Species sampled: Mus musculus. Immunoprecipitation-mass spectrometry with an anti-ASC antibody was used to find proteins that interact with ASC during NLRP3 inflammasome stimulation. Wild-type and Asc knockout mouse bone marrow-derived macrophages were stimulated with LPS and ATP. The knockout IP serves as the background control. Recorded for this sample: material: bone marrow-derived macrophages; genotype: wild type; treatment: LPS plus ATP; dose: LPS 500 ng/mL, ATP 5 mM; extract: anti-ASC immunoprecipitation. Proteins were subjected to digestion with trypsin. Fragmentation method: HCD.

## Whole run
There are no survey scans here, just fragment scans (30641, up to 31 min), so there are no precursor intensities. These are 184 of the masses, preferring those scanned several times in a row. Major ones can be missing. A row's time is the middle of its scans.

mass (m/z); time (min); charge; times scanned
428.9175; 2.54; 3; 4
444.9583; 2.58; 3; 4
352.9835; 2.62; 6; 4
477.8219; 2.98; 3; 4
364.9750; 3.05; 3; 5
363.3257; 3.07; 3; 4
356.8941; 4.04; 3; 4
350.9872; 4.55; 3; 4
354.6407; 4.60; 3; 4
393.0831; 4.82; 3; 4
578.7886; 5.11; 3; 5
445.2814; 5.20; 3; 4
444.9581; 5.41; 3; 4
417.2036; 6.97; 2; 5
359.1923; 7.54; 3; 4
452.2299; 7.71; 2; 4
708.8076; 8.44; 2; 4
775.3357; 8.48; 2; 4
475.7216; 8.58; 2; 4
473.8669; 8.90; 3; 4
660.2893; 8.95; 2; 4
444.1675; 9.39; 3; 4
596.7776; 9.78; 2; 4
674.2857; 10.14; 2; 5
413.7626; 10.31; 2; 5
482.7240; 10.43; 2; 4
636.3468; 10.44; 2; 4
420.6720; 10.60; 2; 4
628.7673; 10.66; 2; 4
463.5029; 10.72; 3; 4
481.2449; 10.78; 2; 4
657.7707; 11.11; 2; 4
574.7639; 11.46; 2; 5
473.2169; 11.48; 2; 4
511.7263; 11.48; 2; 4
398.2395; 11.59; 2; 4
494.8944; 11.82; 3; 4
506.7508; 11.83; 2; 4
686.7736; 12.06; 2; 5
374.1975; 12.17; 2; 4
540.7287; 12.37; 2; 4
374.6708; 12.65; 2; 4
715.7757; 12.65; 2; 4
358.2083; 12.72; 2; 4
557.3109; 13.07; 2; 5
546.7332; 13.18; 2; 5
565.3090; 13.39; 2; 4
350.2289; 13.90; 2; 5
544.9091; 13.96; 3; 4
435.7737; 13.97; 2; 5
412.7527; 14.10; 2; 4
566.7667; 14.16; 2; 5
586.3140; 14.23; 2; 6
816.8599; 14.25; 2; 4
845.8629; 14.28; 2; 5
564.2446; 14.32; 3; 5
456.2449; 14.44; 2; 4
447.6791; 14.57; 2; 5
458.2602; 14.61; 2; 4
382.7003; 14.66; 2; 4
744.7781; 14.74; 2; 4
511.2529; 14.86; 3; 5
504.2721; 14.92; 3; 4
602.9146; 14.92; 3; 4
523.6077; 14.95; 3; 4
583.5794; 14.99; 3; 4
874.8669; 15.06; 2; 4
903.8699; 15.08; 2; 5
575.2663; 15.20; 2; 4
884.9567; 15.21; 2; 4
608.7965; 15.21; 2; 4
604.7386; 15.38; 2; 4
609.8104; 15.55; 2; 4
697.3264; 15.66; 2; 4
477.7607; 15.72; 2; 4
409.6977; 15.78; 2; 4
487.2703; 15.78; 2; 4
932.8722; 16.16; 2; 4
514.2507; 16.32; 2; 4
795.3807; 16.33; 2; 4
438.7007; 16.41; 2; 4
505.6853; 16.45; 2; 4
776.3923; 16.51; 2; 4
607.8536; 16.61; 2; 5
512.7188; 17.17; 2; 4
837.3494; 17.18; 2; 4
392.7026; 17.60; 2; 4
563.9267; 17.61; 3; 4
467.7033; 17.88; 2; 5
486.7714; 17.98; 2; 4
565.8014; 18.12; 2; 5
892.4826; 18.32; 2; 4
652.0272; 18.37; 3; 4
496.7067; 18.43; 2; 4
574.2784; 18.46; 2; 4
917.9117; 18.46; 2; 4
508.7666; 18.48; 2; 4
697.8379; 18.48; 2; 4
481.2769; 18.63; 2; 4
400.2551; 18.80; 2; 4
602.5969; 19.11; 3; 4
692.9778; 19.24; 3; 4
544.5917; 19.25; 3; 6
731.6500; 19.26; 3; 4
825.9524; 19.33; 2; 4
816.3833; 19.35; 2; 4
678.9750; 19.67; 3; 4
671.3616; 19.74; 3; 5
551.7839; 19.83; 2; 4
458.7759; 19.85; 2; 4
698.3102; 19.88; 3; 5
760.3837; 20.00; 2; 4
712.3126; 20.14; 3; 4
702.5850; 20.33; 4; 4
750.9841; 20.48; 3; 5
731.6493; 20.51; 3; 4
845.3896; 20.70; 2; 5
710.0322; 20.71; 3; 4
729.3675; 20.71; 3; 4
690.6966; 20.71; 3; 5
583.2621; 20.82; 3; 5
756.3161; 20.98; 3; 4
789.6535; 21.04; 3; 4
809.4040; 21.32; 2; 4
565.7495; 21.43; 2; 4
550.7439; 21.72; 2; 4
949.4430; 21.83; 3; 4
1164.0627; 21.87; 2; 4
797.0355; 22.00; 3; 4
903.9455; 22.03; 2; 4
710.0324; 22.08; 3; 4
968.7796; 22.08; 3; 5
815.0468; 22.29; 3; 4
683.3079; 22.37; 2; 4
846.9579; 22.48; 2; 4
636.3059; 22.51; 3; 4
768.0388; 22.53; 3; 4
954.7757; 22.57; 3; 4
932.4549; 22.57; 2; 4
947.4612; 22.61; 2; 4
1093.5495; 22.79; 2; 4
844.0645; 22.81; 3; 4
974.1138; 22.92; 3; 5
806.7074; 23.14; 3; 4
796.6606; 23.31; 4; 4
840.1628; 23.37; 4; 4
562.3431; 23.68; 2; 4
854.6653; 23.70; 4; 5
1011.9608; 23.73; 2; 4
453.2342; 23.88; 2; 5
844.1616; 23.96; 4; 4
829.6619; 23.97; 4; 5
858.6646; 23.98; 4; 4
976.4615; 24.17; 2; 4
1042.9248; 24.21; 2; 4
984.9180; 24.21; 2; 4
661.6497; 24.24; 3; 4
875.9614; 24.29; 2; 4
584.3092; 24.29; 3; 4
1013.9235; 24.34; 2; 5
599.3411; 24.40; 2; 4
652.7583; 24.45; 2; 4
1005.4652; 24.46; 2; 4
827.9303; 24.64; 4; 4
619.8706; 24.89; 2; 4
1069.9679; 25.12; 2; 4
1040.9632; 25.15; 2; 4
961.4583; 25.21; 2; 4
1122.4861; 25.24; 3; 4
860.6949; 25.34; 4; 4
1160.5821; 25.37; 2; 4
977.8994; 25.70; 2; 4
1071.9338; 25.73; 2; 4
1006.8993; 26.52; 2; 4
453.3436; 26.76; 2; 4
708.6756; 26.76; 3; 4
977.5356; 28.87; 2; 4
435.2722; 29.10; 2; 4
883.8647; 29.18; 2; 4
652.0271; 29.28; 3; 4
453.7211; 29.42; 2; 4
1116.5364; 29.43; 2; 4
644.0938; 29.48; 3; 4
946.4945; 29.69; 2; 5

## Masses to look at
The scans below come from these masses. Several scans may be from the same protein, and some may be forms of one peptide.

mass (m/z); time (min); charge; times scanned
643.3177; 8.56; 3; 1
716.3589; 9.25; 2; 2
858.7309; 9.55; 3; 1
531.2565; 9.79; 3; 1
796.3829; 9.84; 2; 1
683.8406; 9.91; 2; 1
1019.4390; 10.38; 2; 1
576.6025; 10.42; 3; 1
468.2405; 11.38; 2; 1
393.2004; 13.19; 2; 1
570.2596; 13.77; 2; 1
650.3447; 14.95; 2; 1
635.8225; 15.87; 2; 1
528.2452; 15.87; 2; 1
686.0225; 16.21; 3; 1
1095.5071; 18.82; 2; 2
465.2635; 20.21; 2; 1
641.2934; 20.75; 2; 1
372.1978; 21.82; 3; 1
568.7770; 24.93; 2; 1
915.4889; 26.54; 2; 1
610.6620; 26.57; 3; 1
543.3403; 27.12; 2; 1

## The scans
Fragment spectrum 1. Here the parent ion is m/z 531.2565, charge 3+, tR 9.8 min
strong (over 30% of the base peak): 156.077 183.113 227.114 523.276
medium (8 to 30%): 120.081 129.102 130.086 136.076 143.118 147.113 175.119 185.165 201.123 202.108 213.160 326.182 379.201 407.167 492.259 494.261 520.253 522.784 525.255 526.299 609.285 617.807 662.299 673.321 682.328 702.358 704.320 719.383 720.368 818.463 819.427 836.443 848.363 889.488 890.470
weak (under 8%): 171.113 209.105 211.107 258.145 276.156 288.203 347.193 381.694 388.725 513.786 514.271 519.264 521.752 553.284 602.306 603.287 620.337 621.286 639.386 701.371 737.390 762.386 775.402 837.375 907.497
Ions assigned:
y_1 +K	147.113
y_2 +E	276.156
y_3 +A	347.193
y_4 +F	494.261
y_5 +D	609.285
y_6 +K	737.390
y_9++ +RPD	553.284
y_10++ +E	617.807
y_11++ +E	682.328
y_1-H2O	129.102
y_1-NH3	130.086
y_2-H2O	258.145
y_11-H2O++	673.321
b_2-H2O	211.107
b_7-H2O	837.375
a_2	201.123
precursor-H2O+++	525.255
imm(F)	120.081
Matches:
* EVEERPDKDFAEK - high

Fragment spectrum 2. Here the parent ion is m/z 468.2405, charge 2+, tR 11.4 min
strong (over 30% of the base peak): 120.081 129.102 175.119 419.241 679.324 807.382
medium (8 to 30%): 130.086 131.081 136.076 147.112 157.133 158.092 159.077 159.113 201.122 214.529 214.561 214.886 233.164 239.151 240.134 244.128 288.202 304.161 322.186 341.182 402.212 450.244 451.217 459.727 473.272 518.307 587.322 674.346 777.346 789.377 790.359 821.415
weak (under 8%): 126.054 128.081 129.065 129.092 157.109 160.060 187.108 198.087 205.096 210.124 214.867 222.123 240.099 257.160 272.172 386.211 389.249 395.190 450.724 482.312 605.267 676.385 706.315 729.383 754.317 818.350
Ions assigned:
y_1 +R	175.119
y_2 +F	322.186
y_3 +P	419.241
y_4 +V	518.307
y_5 +C[+58.0055]	679.324
y_6 +Q	807.382
b_2 +KQ	257.160
y_1-H2O	157.109
y_1-NH3	158.092
y_3-NH3	402.212
y_6-NH3	790.359
b_2-H2O	239.151
b_2-NH3	240.134
precursor-NH3++	459.727
imm(F)	120.081
Matches:
* KQC[+58.0055]VPFR - fairly high

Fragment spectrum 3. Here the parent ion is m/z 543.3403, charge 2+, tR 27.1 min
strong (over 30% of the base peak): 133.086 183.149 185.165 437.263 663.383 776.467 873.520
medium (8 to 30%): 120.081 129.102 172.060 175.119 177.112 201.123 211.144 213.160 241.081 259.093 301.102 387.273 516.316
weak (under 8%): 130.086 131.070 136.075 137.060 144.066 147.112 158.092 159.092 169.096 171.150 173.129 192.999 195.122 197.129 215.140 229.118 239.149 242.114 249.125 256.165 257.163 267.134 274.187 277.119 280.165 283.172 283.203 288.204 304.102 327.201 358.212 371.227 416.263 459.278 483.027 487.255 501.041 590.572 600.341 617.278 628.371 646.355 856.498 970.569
Ions assigned: no assignments
Matches: unidentified

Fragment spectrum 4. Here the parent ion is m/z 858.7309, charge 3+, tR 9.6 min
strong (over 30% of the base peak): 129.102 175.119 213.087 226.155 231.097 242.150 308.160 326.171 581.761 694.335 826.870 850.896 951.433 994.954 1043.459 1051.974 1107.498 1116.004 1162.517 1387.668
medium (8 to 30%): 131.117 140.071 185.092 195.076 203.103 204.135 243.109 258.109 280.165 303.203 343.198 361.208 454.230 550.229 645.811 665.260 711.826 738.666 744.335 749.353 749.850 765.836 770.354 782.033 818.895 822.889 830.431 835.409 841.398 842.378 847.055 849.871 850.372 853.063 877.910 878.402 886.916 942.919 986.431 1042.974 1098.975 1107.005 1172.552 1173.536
Ions assigned:
y_1 +R	175.119
y_4 +C[+58.0055]VD	550.229
y_5 +D	665.260
y_7 +GK	850.372
y_10 +PNT	1162.517
y_10++	581.761
y_11++ +K	645.811
y_12 +P	1387.668
y_12++	694.335
y_14++ +EQ	822.889
y_15++ +Q	886.916
y_17++ +SE	994.954
y_18++ +N	1051.974
y_19++ +Q	1116.004
y_19+++	744.335
y_20++ +L	1172.552
y_20+++	782.033
b_2 +ET	231.097
y_13-H2O++	749.353
y_13-NH3++	749.850
y_15-H2O++	877.910
y_15-NH3++	878.402
y_16-NH3++	942.919
y_17-NH3++	986.431
y_18-H2O++	1042.974
y_18-NH3++	1043.459
y_19-H2O++	1107.005
y_19-NH3++	1107.498
b_2-H2O	213.087
b_3-H2O	326.171
b_4-H2O	454.230
a_2	203.103
precursor-NH3+++	853.063
int(PK)	226.155
int(LQ)	242.150
int(QN)	243.109
int(EQ)	258.109
int(TLQ)	343.198
Matches:
* ETLQNSEQEQPKPNTGKDC[+58.0055]VDR - fairly high

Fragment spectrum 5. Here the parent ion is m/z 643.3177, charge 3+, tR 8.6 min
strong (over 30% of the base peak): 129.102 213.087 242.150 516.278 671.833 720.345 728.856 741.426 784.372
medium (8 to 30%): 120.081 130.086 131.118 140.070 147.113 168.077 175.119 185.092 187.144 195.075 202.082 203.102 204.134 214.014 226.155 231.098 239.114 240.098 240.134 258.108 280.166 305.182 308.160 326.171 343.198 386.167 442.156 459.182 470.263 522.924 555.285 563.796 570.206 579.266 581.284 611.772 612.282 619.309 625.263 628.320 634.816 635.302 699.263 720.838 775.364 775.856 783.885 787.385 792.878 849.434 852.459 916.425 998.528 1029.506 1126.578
Relative to scan 4, the neutral mass is about 646.24 Da lighter. Shared peaks include scan 4's b_2. Shifted by that mass, divided by the ion's charge: that scan's y_7 to 204.134 (y_2 here), y_10 to 516.278 (y_5 here), y_12 to 741.426 (y_7 here), y_15++ to 563.796 (y_10++ here), y_17++ to 671.833 (y_12++ here).
Ions assigned:
y_1 +K	147.113
y_2 +G	204.134
y_3 +T	305.182
y_5 +PN	516.278
y_7 +PK	741.426
y_9 +EQ	998.528
y_10 +Q	1126.578
y_10++	563.796
y_11++ +E	628.320
y_12++ +S	671.833
y_13++ +N	728.856
y_14++ +Q	792.878
y_15++ +L	849.434
b_2 +ET	231.098
y_1-H2O	129.102
y_1-NH3	130.086
y_8-NH3	852.459
y_10-NH3++	555.285
y_11-H2O++	619.309
y_13-NH3++	720.345
y_14-H2O++	783.885
y_14-NH3++	784.372
b_2-H2O	213.087
b_3-H2O	326.171
a_2	203.102
int(NS)	202.082
int(PK)	226.155
int(EQ-H2O)	240.098
int(LQ)	242.150
int(EQ)	258.108
int(TLQ)	343.198
int(QEQ)	386.167
int(QNSE)	459.182
Matches:
* ETLQNSEQEQPKPNTGK - high

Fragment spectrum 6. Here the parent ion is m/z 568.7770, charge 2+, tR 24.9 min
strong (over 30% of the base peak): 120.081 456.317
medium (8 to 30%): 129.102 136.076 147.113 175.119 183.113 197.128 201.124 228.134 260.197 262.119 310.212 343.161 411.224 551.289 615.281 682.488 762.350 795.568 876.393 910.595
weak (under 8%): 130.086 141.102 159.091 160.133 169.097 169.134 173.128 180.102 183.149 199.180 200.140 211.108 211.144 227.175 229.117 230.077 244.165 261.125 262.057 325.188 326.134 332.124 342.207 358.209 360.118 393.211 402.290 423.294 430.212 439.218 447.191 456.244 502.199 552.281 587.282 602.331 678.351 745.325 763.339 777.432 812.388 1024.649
Ions assigned: no assignments
Matches: unassigned

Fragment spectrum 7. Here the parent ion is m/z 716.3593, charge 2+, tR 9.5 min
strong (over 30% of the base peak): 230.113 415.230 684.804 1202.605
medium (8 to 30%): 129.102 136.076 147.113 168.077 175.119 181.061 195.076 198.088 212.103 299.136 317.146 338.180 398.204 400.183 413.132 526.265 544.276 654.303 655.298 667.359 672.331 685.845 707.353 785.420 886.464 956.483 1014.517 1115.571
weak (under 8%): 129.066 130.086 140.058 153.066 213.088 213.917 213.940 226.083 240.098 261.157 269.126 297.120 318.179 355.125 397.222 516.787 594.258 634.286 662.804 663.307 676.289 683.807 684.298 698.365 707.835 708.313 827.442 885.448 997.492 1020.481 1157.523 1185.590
Ions assigned:
y_1 +K	147.113
y_2 +N	261.157
y_3 +G	318.179
y_4 +P	415.230
y_5 +E	544.276
y_6 +Q	672.331
y_7 +L	785.420
y_8 +T	886.464
y_9 +Q	1014.517
y_10 +T	1115.571
y_11 +S	1202.605
b_2 +TQ	230.113
b_3 +S	317.146
y_1-H2O	129.102
y_1-NH3	130.086
y_4-H2O	397.222
y_4-NH3	398.204
y_5-H2O	526.265
y_6-NH3	655.298
y_9-NH3	997.492
b_2-H2O	212.103
b_2-NH3	213.088
b_3-H2O	299.136
b_4-H2O	400.183
precursor-H2O++	707.353
int(PGN)	269.126
Matches:
* TQSTQTLQEPGNK - high

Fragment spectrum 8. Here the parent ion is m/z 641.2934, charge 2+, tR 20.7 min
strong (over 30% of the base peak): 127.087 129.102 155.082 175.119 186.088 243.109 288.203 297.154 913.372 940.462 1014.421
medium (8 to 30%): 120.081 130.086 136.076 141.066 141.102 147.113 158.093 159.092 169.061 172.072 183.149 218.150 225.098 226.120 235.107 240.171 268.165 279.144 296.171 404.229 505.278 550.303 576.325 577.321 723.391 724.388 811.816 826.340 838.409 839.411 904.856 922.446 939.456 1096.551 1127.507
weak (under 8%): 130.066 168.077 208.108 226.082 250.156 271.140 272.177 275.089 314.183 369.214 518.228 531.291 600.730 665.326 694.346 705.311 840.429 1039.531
Ions assigned:
y_1 +R	175.119
y_2 +L	288.203
y_4 +FD	550.303
y_5 +D	665.326
y_6 +C[+58.0055]	826.340
y_7 +S	913.372
y_8 +T	1014.421
y_9 +L	1127.507
b_2 +GP	155.082
b_3 +L	268.165
b_4 +T	369.214
y_1-NH3	158.093
b_3-H2O	250.156
a_2	127.087
a_3	240.171
imm(F)	120.081
Matches:
* GPLTSC[+58.0055]DFDLR - fairly high

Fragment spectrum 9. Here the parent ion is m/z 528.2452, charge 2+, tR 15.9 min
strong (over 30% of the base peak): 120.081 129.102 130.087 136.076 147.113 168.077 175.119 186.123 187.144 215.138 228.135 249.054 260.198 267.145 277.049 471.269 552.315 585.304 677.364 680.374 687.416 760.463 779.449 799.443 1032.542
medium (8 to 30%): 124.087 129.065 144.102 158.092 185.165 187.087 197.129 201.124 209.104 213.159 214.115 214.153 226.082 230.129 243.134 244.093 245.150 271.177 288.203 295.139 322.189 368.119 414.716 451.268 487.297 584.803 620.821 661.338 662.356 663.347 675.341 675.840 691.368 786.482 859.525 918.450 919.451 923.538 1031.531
Ions assigned:
y_1 +R	175.119
y_2 +I	288.203
y_3 +Y	451.268
y_4 +T	552.315
y_5 +Q	680.374
y_6 +V	779.449
b_2 +DC[+58.0055]	277.049
y_1-NH3	158.092
y_2-NH3	271.177
y_5-H2O	662.356
y_5-NH3	663.347
a_2	249.054
imm(Y)	136.076
Matches:
* DC[+58.0055]VQTYIR - fairly high

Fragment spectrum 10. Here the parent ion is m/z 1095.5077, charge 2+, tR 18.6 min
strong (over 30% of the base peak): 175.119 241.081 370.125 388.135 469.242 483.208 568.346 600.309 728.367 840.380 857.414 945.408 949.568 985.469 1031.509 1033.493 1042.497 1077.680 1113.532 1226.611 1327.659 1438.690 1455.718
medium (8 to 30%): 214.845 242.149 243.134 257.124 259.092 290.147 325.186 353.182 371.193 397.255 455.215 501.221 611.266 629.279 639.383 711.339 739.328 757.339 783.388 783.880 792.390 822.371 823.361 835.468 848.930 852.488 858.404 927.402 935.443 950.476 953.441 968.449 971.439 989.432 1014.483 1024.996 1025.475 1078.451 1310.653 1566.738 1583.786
Ions assigned: no assignments
Matches: unassigned

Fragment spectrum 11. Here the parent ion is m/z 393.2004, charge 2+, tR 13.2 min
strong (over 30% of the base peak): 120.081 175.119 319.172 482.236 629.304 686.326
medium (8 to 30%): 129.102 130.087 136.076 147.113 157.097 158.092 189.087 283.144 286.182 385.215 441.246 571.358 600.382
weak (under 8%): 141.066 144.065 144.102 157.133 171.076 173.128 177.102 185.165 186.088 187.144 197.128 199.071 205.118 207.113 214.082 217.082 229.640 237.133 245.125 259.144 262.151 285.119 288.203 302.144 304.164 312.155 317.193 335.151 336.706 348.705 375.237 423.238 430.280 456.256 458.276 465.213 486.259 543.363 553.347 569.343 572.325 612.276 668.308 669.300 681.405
Ions assigned:
y_1 +R	175.119
y_2 +S	262.151
y_3 +G	319.172
y_4 +Y	482.236
y_5 +F	629.304
y_6 +G	686.326
b_2 +VG	157.097
b_3 +F	304.164
y_1-NH3	158.092
y_2-NH3	245.125
y_3-NH3	302.144
y_4-NH3	465.213
y_5-NH3	612.276
y_6-H2O	668.308
y_6-NH3	669.300
y_6-NH3++	335.151
a_2	129.102
imm(F)	120.081
imm(Y)	136.076
Matches:
* VGFYGSR - high

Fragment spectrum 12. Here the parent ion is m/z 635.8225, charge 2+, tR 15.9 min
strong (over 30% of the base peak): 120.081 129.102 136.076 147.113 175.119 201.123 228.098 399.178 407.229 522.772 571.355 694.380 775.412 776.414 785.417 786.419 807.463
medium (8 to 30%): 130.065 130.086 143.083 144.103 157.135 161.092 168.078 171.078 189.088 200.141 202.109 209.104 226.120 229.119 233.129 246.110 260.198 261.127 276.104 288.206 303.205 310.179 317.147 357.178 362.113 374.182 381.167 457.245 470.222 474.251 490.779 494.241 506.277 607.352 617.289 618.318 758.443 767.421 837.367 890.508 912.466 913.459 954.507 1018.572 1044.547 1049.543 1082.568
Ions assigned:
y_1 +K	147.113
y_2 +Y	310.179
y_3 +P	407.229
y_5 +SL	607.352
y_6 +S	694.380
y_7 +L	807.463
y_8 +M[Oxidation]	954.507
y_10 +GA	1082.568
b_2 +TS	189.088
b_3 +G	246.110
b_4 +A	317.147
y_1-H2O	129.102
y_1-NH3	130.086
y_8-CH4SO	890.508
b_2-H2O	171.078
b_3-H2O	228.098
a_2	161.092
int(GAM[Oxidation])	276.104
imm(Y)	136.076
Matches:
* TSGAM[Oxidation]LSSLPYK - high

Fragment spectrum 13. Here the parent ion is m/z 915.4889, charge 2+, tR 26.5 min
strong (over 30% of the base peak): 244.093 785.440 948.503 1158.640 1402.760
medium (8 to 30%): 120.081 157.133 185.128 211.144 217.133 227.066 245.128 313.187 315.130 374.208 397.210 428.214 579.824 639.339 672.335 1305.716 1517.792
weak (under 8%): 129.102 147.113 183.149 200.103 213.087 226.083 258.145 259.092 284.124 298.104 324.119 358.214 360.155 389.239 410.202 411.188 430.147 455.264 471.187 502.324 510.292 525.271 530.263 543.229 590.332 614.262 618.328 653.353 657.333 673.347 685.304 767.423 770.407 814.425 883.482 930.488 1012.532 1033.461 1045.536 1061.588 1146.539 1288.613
Ions assigned:
y_1 +K	147.113
y_3 +LE	389.239
y_4 +L	502.324
y_7 +PGE	785.440
y_8 +Y	948.503
y_9 +L	1061.588
y_10 +P	1158.640
y_10++	579.824
y_11 +F	1305.716
y_11++	653.353
y_12 +P	1402.760
y_13 +D	1517.792
b_2 +LA	185.128
b_3 +Q	313.187
b_4 +D	428.214
b_5 +P	525.271
b_6 +F	672.335
b_9 +PLY	1045.536
y_1-H2O	129.102
y_2-H2O	258.145
y_7-H2O	767.423
y_8-H2O	930.488
y_14-H2O++	814.425
b_4-H2O	410.202
b_4-NH3	411.188
a_2	157.133
int(PL-CO)	183.149
int(AQ)	200.103
int(PL)	211.144
int(DP)	213.087
int(PF-CO)	217.133
int(QD)	244.093
int(PF)	245.128
int(PGE)	284.124
int(AQD)	315.130
int(FPL)	358.214
int(DPF)	360.155
int(PLY)	374.208
int(PGEL)	397.210
int(PFPL)	455.264
int(PGELL)	510.292
int(PFPLY)	618.328
int(PGELLE)	639.339
imm(F)	120.081
Matches:
* LAQDPFPLYPGELLEK - high

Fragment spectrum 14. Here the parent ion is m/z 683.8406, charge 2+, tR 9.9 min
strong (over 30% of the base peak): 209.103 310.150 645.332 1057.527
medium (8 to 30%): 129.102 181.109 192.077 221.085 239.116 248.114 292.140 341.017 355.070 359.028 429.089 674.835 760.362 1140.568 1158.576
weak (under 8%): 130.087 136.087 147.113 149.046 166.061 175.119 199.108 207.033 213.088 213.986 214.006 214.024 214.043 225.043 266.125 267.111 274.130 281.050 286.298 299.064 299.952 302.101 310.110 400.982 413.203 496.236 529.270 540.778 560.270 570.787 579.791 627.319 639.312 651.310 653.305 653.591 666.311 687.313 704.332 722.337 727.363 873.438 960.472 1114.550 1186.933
Ions assigned:
y_1 +R	175.119
y_6	645.332
y_7 +D	760.362
y_8 +I	873.438
y_9 +S	960.472
y_10 +P	1057.527
y_10++	529.270
y_11 +T	1158.576
y_11++	579.791
b_2 +AH	209.103
b_3 +T	310.150
y_6-H2O	627.319
y_11-H2O	1140.568
y_11-H2O++	570.787
y_12-H2O++	639.312
b_3-H2O	292.140
b_7-H2O	704.332
a_2	181.109
precursor-H2O++	674.835
int(TP)	199.108
int(DP)	213.088
int(PSID)	413.203
Matches:
* AHTPSIDPSSQAR - high

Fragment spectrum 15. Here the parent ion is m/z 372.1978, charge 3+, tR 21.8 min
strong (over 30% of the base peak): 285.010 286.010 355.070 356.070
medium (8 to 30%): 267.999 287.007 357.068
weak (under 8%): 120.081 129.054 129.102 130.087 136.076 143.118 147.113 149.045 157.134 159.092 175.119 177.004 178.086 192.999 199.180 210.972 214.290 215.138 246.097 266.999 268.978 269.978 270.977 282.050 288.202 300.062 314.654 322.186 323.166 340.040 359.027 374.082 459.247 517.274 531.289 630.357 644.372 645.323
Ions assigned:
y_1 +R	175.119
y_2 +F	322.186
y_3 +H	459.247
y_4 +W	645.323
y_4++	323.166
y_4-NH3++	314.654
a_2	157.134
imm(F)	120.081
imm(W)	159.092
Matches:
* ALDGLWHFR - fairly high

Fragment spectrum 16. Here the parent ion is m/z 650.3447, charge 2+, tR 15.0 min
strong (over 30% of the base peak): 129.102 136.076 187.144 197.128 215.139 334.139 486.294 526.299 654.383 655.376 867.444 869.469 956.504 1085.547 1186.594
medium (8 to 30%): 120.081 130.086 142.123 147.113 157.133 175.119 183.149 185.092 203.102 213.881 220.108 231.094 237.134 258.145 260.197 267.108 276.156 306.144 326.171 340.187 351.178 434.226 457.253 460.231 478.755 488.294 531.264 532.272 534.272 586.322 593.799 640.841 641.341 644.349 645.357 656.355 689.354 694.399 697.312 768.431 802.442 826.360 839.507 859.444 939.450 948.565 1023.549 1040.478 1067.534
Ions assigned:
y_1 +K	147.113
y_2 +L	260.197
y_4 +HE	526.299
y_6 +LE	768.431
y_7 +T	869.469
y_8 +S	956.504
y_8++	478.755
y_9 +E	1085.547
y_10 +T	1186.594
y_10++	593.799
b_2 +IT	215.139
b_9	1040.478
y_1-H2O	129.102
y_1-NH3	130.086
y_9-H2O	1067.534
y_9-H2O++	534.272
b_2-H2O	197.128
b_3-H2O	326.171
a_2	187.144
precursor-H2O++	641.341
Matches:
* ITESTLEHELK - high

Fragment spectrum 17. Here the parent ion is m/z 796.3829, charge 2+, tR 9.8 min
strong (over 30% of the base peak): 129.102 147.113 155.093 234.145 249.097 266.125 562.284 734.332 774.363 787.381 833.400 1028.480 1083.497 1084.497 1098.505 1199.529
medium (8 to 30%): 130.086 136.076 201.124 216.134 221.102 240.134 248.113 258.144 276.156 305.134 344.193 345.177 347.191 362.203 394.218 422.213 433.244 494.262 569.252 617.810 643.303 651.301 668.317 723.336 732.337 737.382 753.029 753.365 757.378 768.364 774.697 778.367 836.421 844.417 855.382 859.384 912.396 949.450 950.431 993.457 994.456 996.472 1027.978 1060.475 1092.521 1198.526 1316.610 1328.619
Same neutral mass as scan 1, in a different charge state and at about the same time. Shared peaks include that scan's y_1, y_2, y_3, y_4, y_6 and y_10++.
Ions assigned:
y_1 +K	147.113
y_2 +E	276.156
y_3 +A	347.191
y_4 +F	494.262
y_6 +KD	737.382
y_8 +PD	949.450
y_10++ +ER	617.810
b_5	643.303
b_7 +PD	855.382
b_9 +KD	1098.505
b_11 +FA	1316.610
b_12++ +E	723.336
y_1-H2O	129.102
y_1-NH3	130.086
y_2-H2O	258.144
a_2	201.124
precursor-H2O++	787.381
Matches:
* EVEERPDKDFAEK - high
Likely interfering peptide: HQGVM[Oxidation]VGM[Oxidation]GQKDSYVGDEAQSK [z=3] - y_2 234.145, b_2 266.125, y_3 362.203, b_4 422.213, y_5 562.284, b_5 569.252, b_6 668.317, y_7 734.332, y_8 833.400, y_10 1083.497, y_11 1198.526

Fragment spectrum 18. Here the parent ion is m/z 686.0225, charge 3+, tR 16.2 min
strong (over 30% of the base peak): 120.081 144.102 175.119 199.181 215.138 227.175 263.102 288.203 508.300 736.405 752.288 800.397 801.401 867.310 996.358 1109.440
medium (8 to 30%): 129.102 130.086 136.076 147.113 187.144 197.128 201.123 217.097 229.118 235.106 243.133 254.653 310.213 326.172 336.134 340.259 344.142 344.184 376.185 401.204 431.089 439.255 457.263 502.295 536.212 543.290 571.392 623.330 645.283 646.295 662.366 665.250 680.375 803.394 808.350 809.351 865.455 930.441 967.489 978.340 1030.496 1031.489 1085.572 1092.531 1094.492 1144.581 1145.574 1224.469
Ions assigned:
y_1 +R	175.119
y_4 +PHV	508.300
y_4++	254.653
y_5 +D	623.330
y_6 +L	736.405
y_7 +E	865.455
b_2 +TL	215.138
b_6	680.375
b_10	1092.531
b_2-H2O	197.128
b_3-NH3	326.172
b_6-H2O	662.366
a_2	187.144
Matches:
* TLQHSLPEEGVELDPHVR - fairly high

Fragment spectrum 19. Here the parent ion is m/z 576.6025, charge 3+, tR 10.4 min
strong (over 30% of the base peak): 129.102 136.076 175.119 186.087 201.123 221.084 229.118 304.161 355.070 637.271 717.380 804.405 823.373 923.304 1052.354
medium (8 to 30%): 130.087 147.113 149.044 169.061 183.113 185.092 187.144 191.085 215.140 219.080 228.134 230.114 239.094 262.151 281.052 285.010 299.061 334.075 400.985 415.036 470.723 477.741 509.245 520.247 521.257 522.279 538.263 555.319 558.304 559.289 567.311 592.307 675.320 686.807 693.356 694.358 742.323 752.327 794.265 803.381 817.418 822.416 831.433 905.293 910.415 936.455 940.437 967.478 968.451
Ions assigned:
y_1 +R	175.119
y_2 +S	262.151
y_4 +FE	538.263
y_5 +H	675.320
y_6 +Q	803.381
y_7 +H	940.437
y_7++	470.723
y_10++ +C[+58.0055]AT	637.271
y_11++ +V	686.807
b_2 +LN	228.134
y_4-H2O	520.247
y_12-NH3++	742.323
Matches:
* LNQVC[+58.0055]ATHQHFESR - fairly high

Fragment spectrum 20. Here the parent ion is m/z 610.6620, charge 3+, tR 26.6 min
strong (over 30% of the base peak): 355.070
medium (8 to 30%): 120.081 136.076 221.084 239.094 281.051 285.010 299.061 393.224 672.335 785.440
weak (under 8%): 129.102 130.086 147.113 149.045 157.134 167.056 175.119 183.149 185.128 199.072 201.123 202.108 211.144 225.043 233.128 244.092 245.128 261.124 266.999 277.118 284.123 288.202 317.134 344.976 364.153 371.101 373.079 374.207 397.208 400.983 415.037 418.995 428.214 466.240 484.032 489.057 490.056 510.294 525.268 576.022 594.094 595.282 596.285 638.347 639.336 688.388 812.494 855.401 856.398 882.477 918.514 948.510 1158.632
Same neutral mass as scan 13, in a different charge state and at about the same time. Recurring here: scan 13's b_2, b_4, b_5, b_6, y_1, y_7, y_8 and y_10.
Ions assigned:
y_1 +K	147.113
y_6	688.388
y_7 +P	785.440
y_7++	393.224
y_8 +Y	948.510
y_10 +PL	1158.632
b_2 +LA	185.128
b_4 +QD	428.214
b_5 +P	525.268
b_6 +F	672.335
b_8 +PL	882.477
y_1-H2O	129.102
y_1-NH3	130.086
y_8-NH3++	466.240
a_2	157.134
int(PGE)	284.123
int(PLY)	374.207
int(PGEL)	397.208
int(PGELL)	510.294
int(PGELLE)	639.336
imm(F)	120.081
imm(Y)	136.076
Matches:
* LAQDPFPLYPGELLEK - high

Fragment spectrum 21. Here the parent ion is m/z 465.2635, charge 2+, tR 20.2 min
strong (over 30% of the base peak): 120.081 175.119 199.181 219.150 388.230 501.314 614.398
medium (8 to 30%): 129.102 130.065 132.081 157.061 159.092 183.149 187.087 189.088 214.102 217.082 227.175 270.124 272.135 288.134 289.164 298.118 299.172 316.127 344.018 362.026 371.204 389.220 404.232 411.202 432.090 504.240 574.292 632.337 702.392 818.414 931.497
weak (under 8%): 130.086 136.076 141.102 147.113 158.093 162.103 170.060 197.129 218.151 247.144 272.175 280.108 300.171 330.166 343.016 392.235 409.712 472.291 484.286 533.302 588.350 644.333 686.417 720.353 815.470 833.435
Ions assigned:
y_1 +R	175.119
y_2 +N	289.164
y_3 +V	388.230
y_4 +I	501.314
y_5 +L	614.398
b_2 +EW	316.127
y_1-NH3	158.093
y_2-NH3	272.135
y_3-NH3	371.204
y_4-NH3	484.286
b_2-H2O	298.118
b_3-H2O	411.202
a_2	288.134
imm(W)	159.092
Matches:
* EWLIVNR - high

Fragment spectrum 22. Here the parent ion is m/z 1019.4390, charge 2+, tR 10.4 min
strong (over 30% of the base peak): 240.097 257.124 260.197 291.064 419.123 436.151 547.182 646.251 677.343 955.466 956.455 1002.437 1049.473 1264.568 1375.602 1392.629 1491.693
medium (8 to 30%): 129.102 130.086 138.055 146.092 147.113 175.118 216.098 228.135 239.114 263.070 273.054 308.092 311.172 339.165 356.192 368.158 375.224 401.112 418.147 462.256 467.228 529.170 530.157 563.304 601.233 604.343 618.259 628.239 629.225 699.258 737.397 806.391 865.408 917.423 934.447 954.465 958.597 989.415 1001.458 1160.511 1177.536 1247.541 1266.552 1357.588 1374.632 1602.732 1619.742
Ions assigned:
y_1 +K	147.113
y_2 +L	260.197
y_3 +D	375.224
y_4 +S	462.256
y_5 +T	563.304
y_6 +N	677.343
y_7 +E	806.391
y_8 +Q	934.447
y_9 +D	1049.473
y_10 +Q	1177.536
y_11 +S	1264.568
y_12 +Q	1392.629
y_13 +V	1491.693
y_14 +Q	1619.742
b_2 +C[+58.0055]E	291.064
b_3 +Q	419.123
b_4 +Q	547.182
b_5 +V	646.251
y_1-H2O	129.102
y_1-NH3	130.086
y_8-NH3	917.423
y_10-NH3	1160.511
y_11-NH3	1247.541
y_12-NH3	1375.602
y_14-NH3	1602.732
y_15-H2O++	865.408
b_2-H2O	273.054
b_3-H2O	401.112
b_4-H2O	529.170
b_4-NH3	530.157
b_5-H2O	628.239
b_5-NH3	629.225
a_2	263.070
a_5	618.259
int(QS)	216.098
int(QV)	228.135
int(QQ)	257.124
int(QQV)	356.192
Matches:
* C[+58.0055]EQQVQSQDQENTSDLK - fairly high

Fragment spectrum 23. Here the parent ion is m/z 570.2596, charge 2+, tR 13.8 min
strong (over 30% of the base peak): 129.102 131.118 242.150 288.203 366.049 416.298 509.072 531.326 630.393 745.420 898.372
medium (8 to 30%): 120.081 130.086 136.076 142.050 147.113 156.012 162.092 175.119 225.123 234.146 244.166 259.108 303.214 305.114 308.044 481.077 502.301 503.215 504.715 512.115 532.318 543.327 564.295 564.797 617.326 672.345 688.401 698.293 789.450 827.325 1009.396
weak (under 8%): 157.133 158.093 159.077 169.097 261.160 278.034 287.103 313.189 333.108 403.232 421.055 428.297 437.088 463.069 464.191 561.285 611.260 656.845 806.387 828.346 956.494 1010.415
Ions assigned:
y_1 +R	175.119
y_3 +C[+58.0055]Q	464.191
y_4 +F	611.260
y_5 +S	698.293
y_7 +AE	898.372
b_2 +LQ	242.150
b_3 +A	313.189
y_1-NH3	158.093
y_8-NH3	1009.396
y_8-H2O++	504.715
b_2-NH3	225.123
imm(F)	120.081
Matches:
* LQAESFC[+58.0055]QR - fairly high

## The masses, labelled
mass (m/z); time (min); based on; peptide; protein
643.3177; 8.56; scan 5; ETLQNSEQEQPKPNTGK; Lrrfip1
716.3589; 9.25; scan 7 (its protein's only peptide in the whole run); TQSTQTLQEPGNK; Pirb (rests on one peptide)
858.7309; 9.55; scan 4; ETLQNSEQEQPKPNTGKDC[+58.0055]VDR; Lrrfip1
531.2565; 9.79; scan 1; EVEERPDKDFAEK; Lrrfip1
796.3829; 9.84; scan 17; EVEERPDKDFAEK; Lrrfip1
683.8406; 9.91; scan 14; AHTPSIDPSSQAR; Dock8
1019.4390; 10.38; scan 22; C[+58.0055]EQQVQSQDQENTSDLK; Lrrfip1
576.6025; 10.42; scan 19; LNQVC[+58.0055]ATHQHFESR; Myo1b
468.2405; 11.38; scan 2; KQC[+58.0055]VPFR; Rpl17
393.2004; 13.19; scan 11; VGFYGSR; Dock8
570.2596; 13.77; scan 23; LQAESFC[+58.0055]QR; Dock8
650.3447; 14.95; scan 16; ITESTLEHELK; Dock8
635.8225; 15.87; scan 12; TSGAM[Oxidation]LSSLPYK; Dock8
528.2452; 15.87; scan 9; DC[+58.0055]VQTYIR; Dock8
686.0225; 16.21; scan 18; TLQHSLPEEGVELDPHVR; Dock8
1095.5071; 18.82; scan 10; not assigned; -
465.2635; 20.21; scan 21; EWLIVNR; Dock8
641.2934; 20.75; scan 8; GPLTSC[+58.0055]DFDLR; Dock8
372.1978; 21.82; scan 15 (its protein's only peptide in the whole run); ALDGLWHFR; Gusb (rests on one peptide)
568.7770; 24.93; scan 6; not assigned; -
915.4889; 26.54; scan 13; LAQDPFPLYPGELLEK; Mvp
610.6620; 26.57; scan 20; LAQDPFPLYPGELLEK; Mvp
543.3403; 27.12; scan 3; not assigned; -

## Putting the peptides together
- Scans 1, 4, 5, 17 and 22: 4 peptides of Leucine-rich repeat flightless-interacting protein 1 (Lrrfip1, Q3UZ39). These scans cover residues 51-63, 260-281 and 311-327 of its 729 residues.
- Scans 8, 9, 11, 12, 14, 16, 18, 21 and 23: 9 peptides of Dedicator of cytokinesis protein 8 (Dock8, Q8C147). These scans cover residues 102-134, 193-203, 319-331, 386-394, 765-775, 1273-1284 and 1798-1804 of its 2100 residues.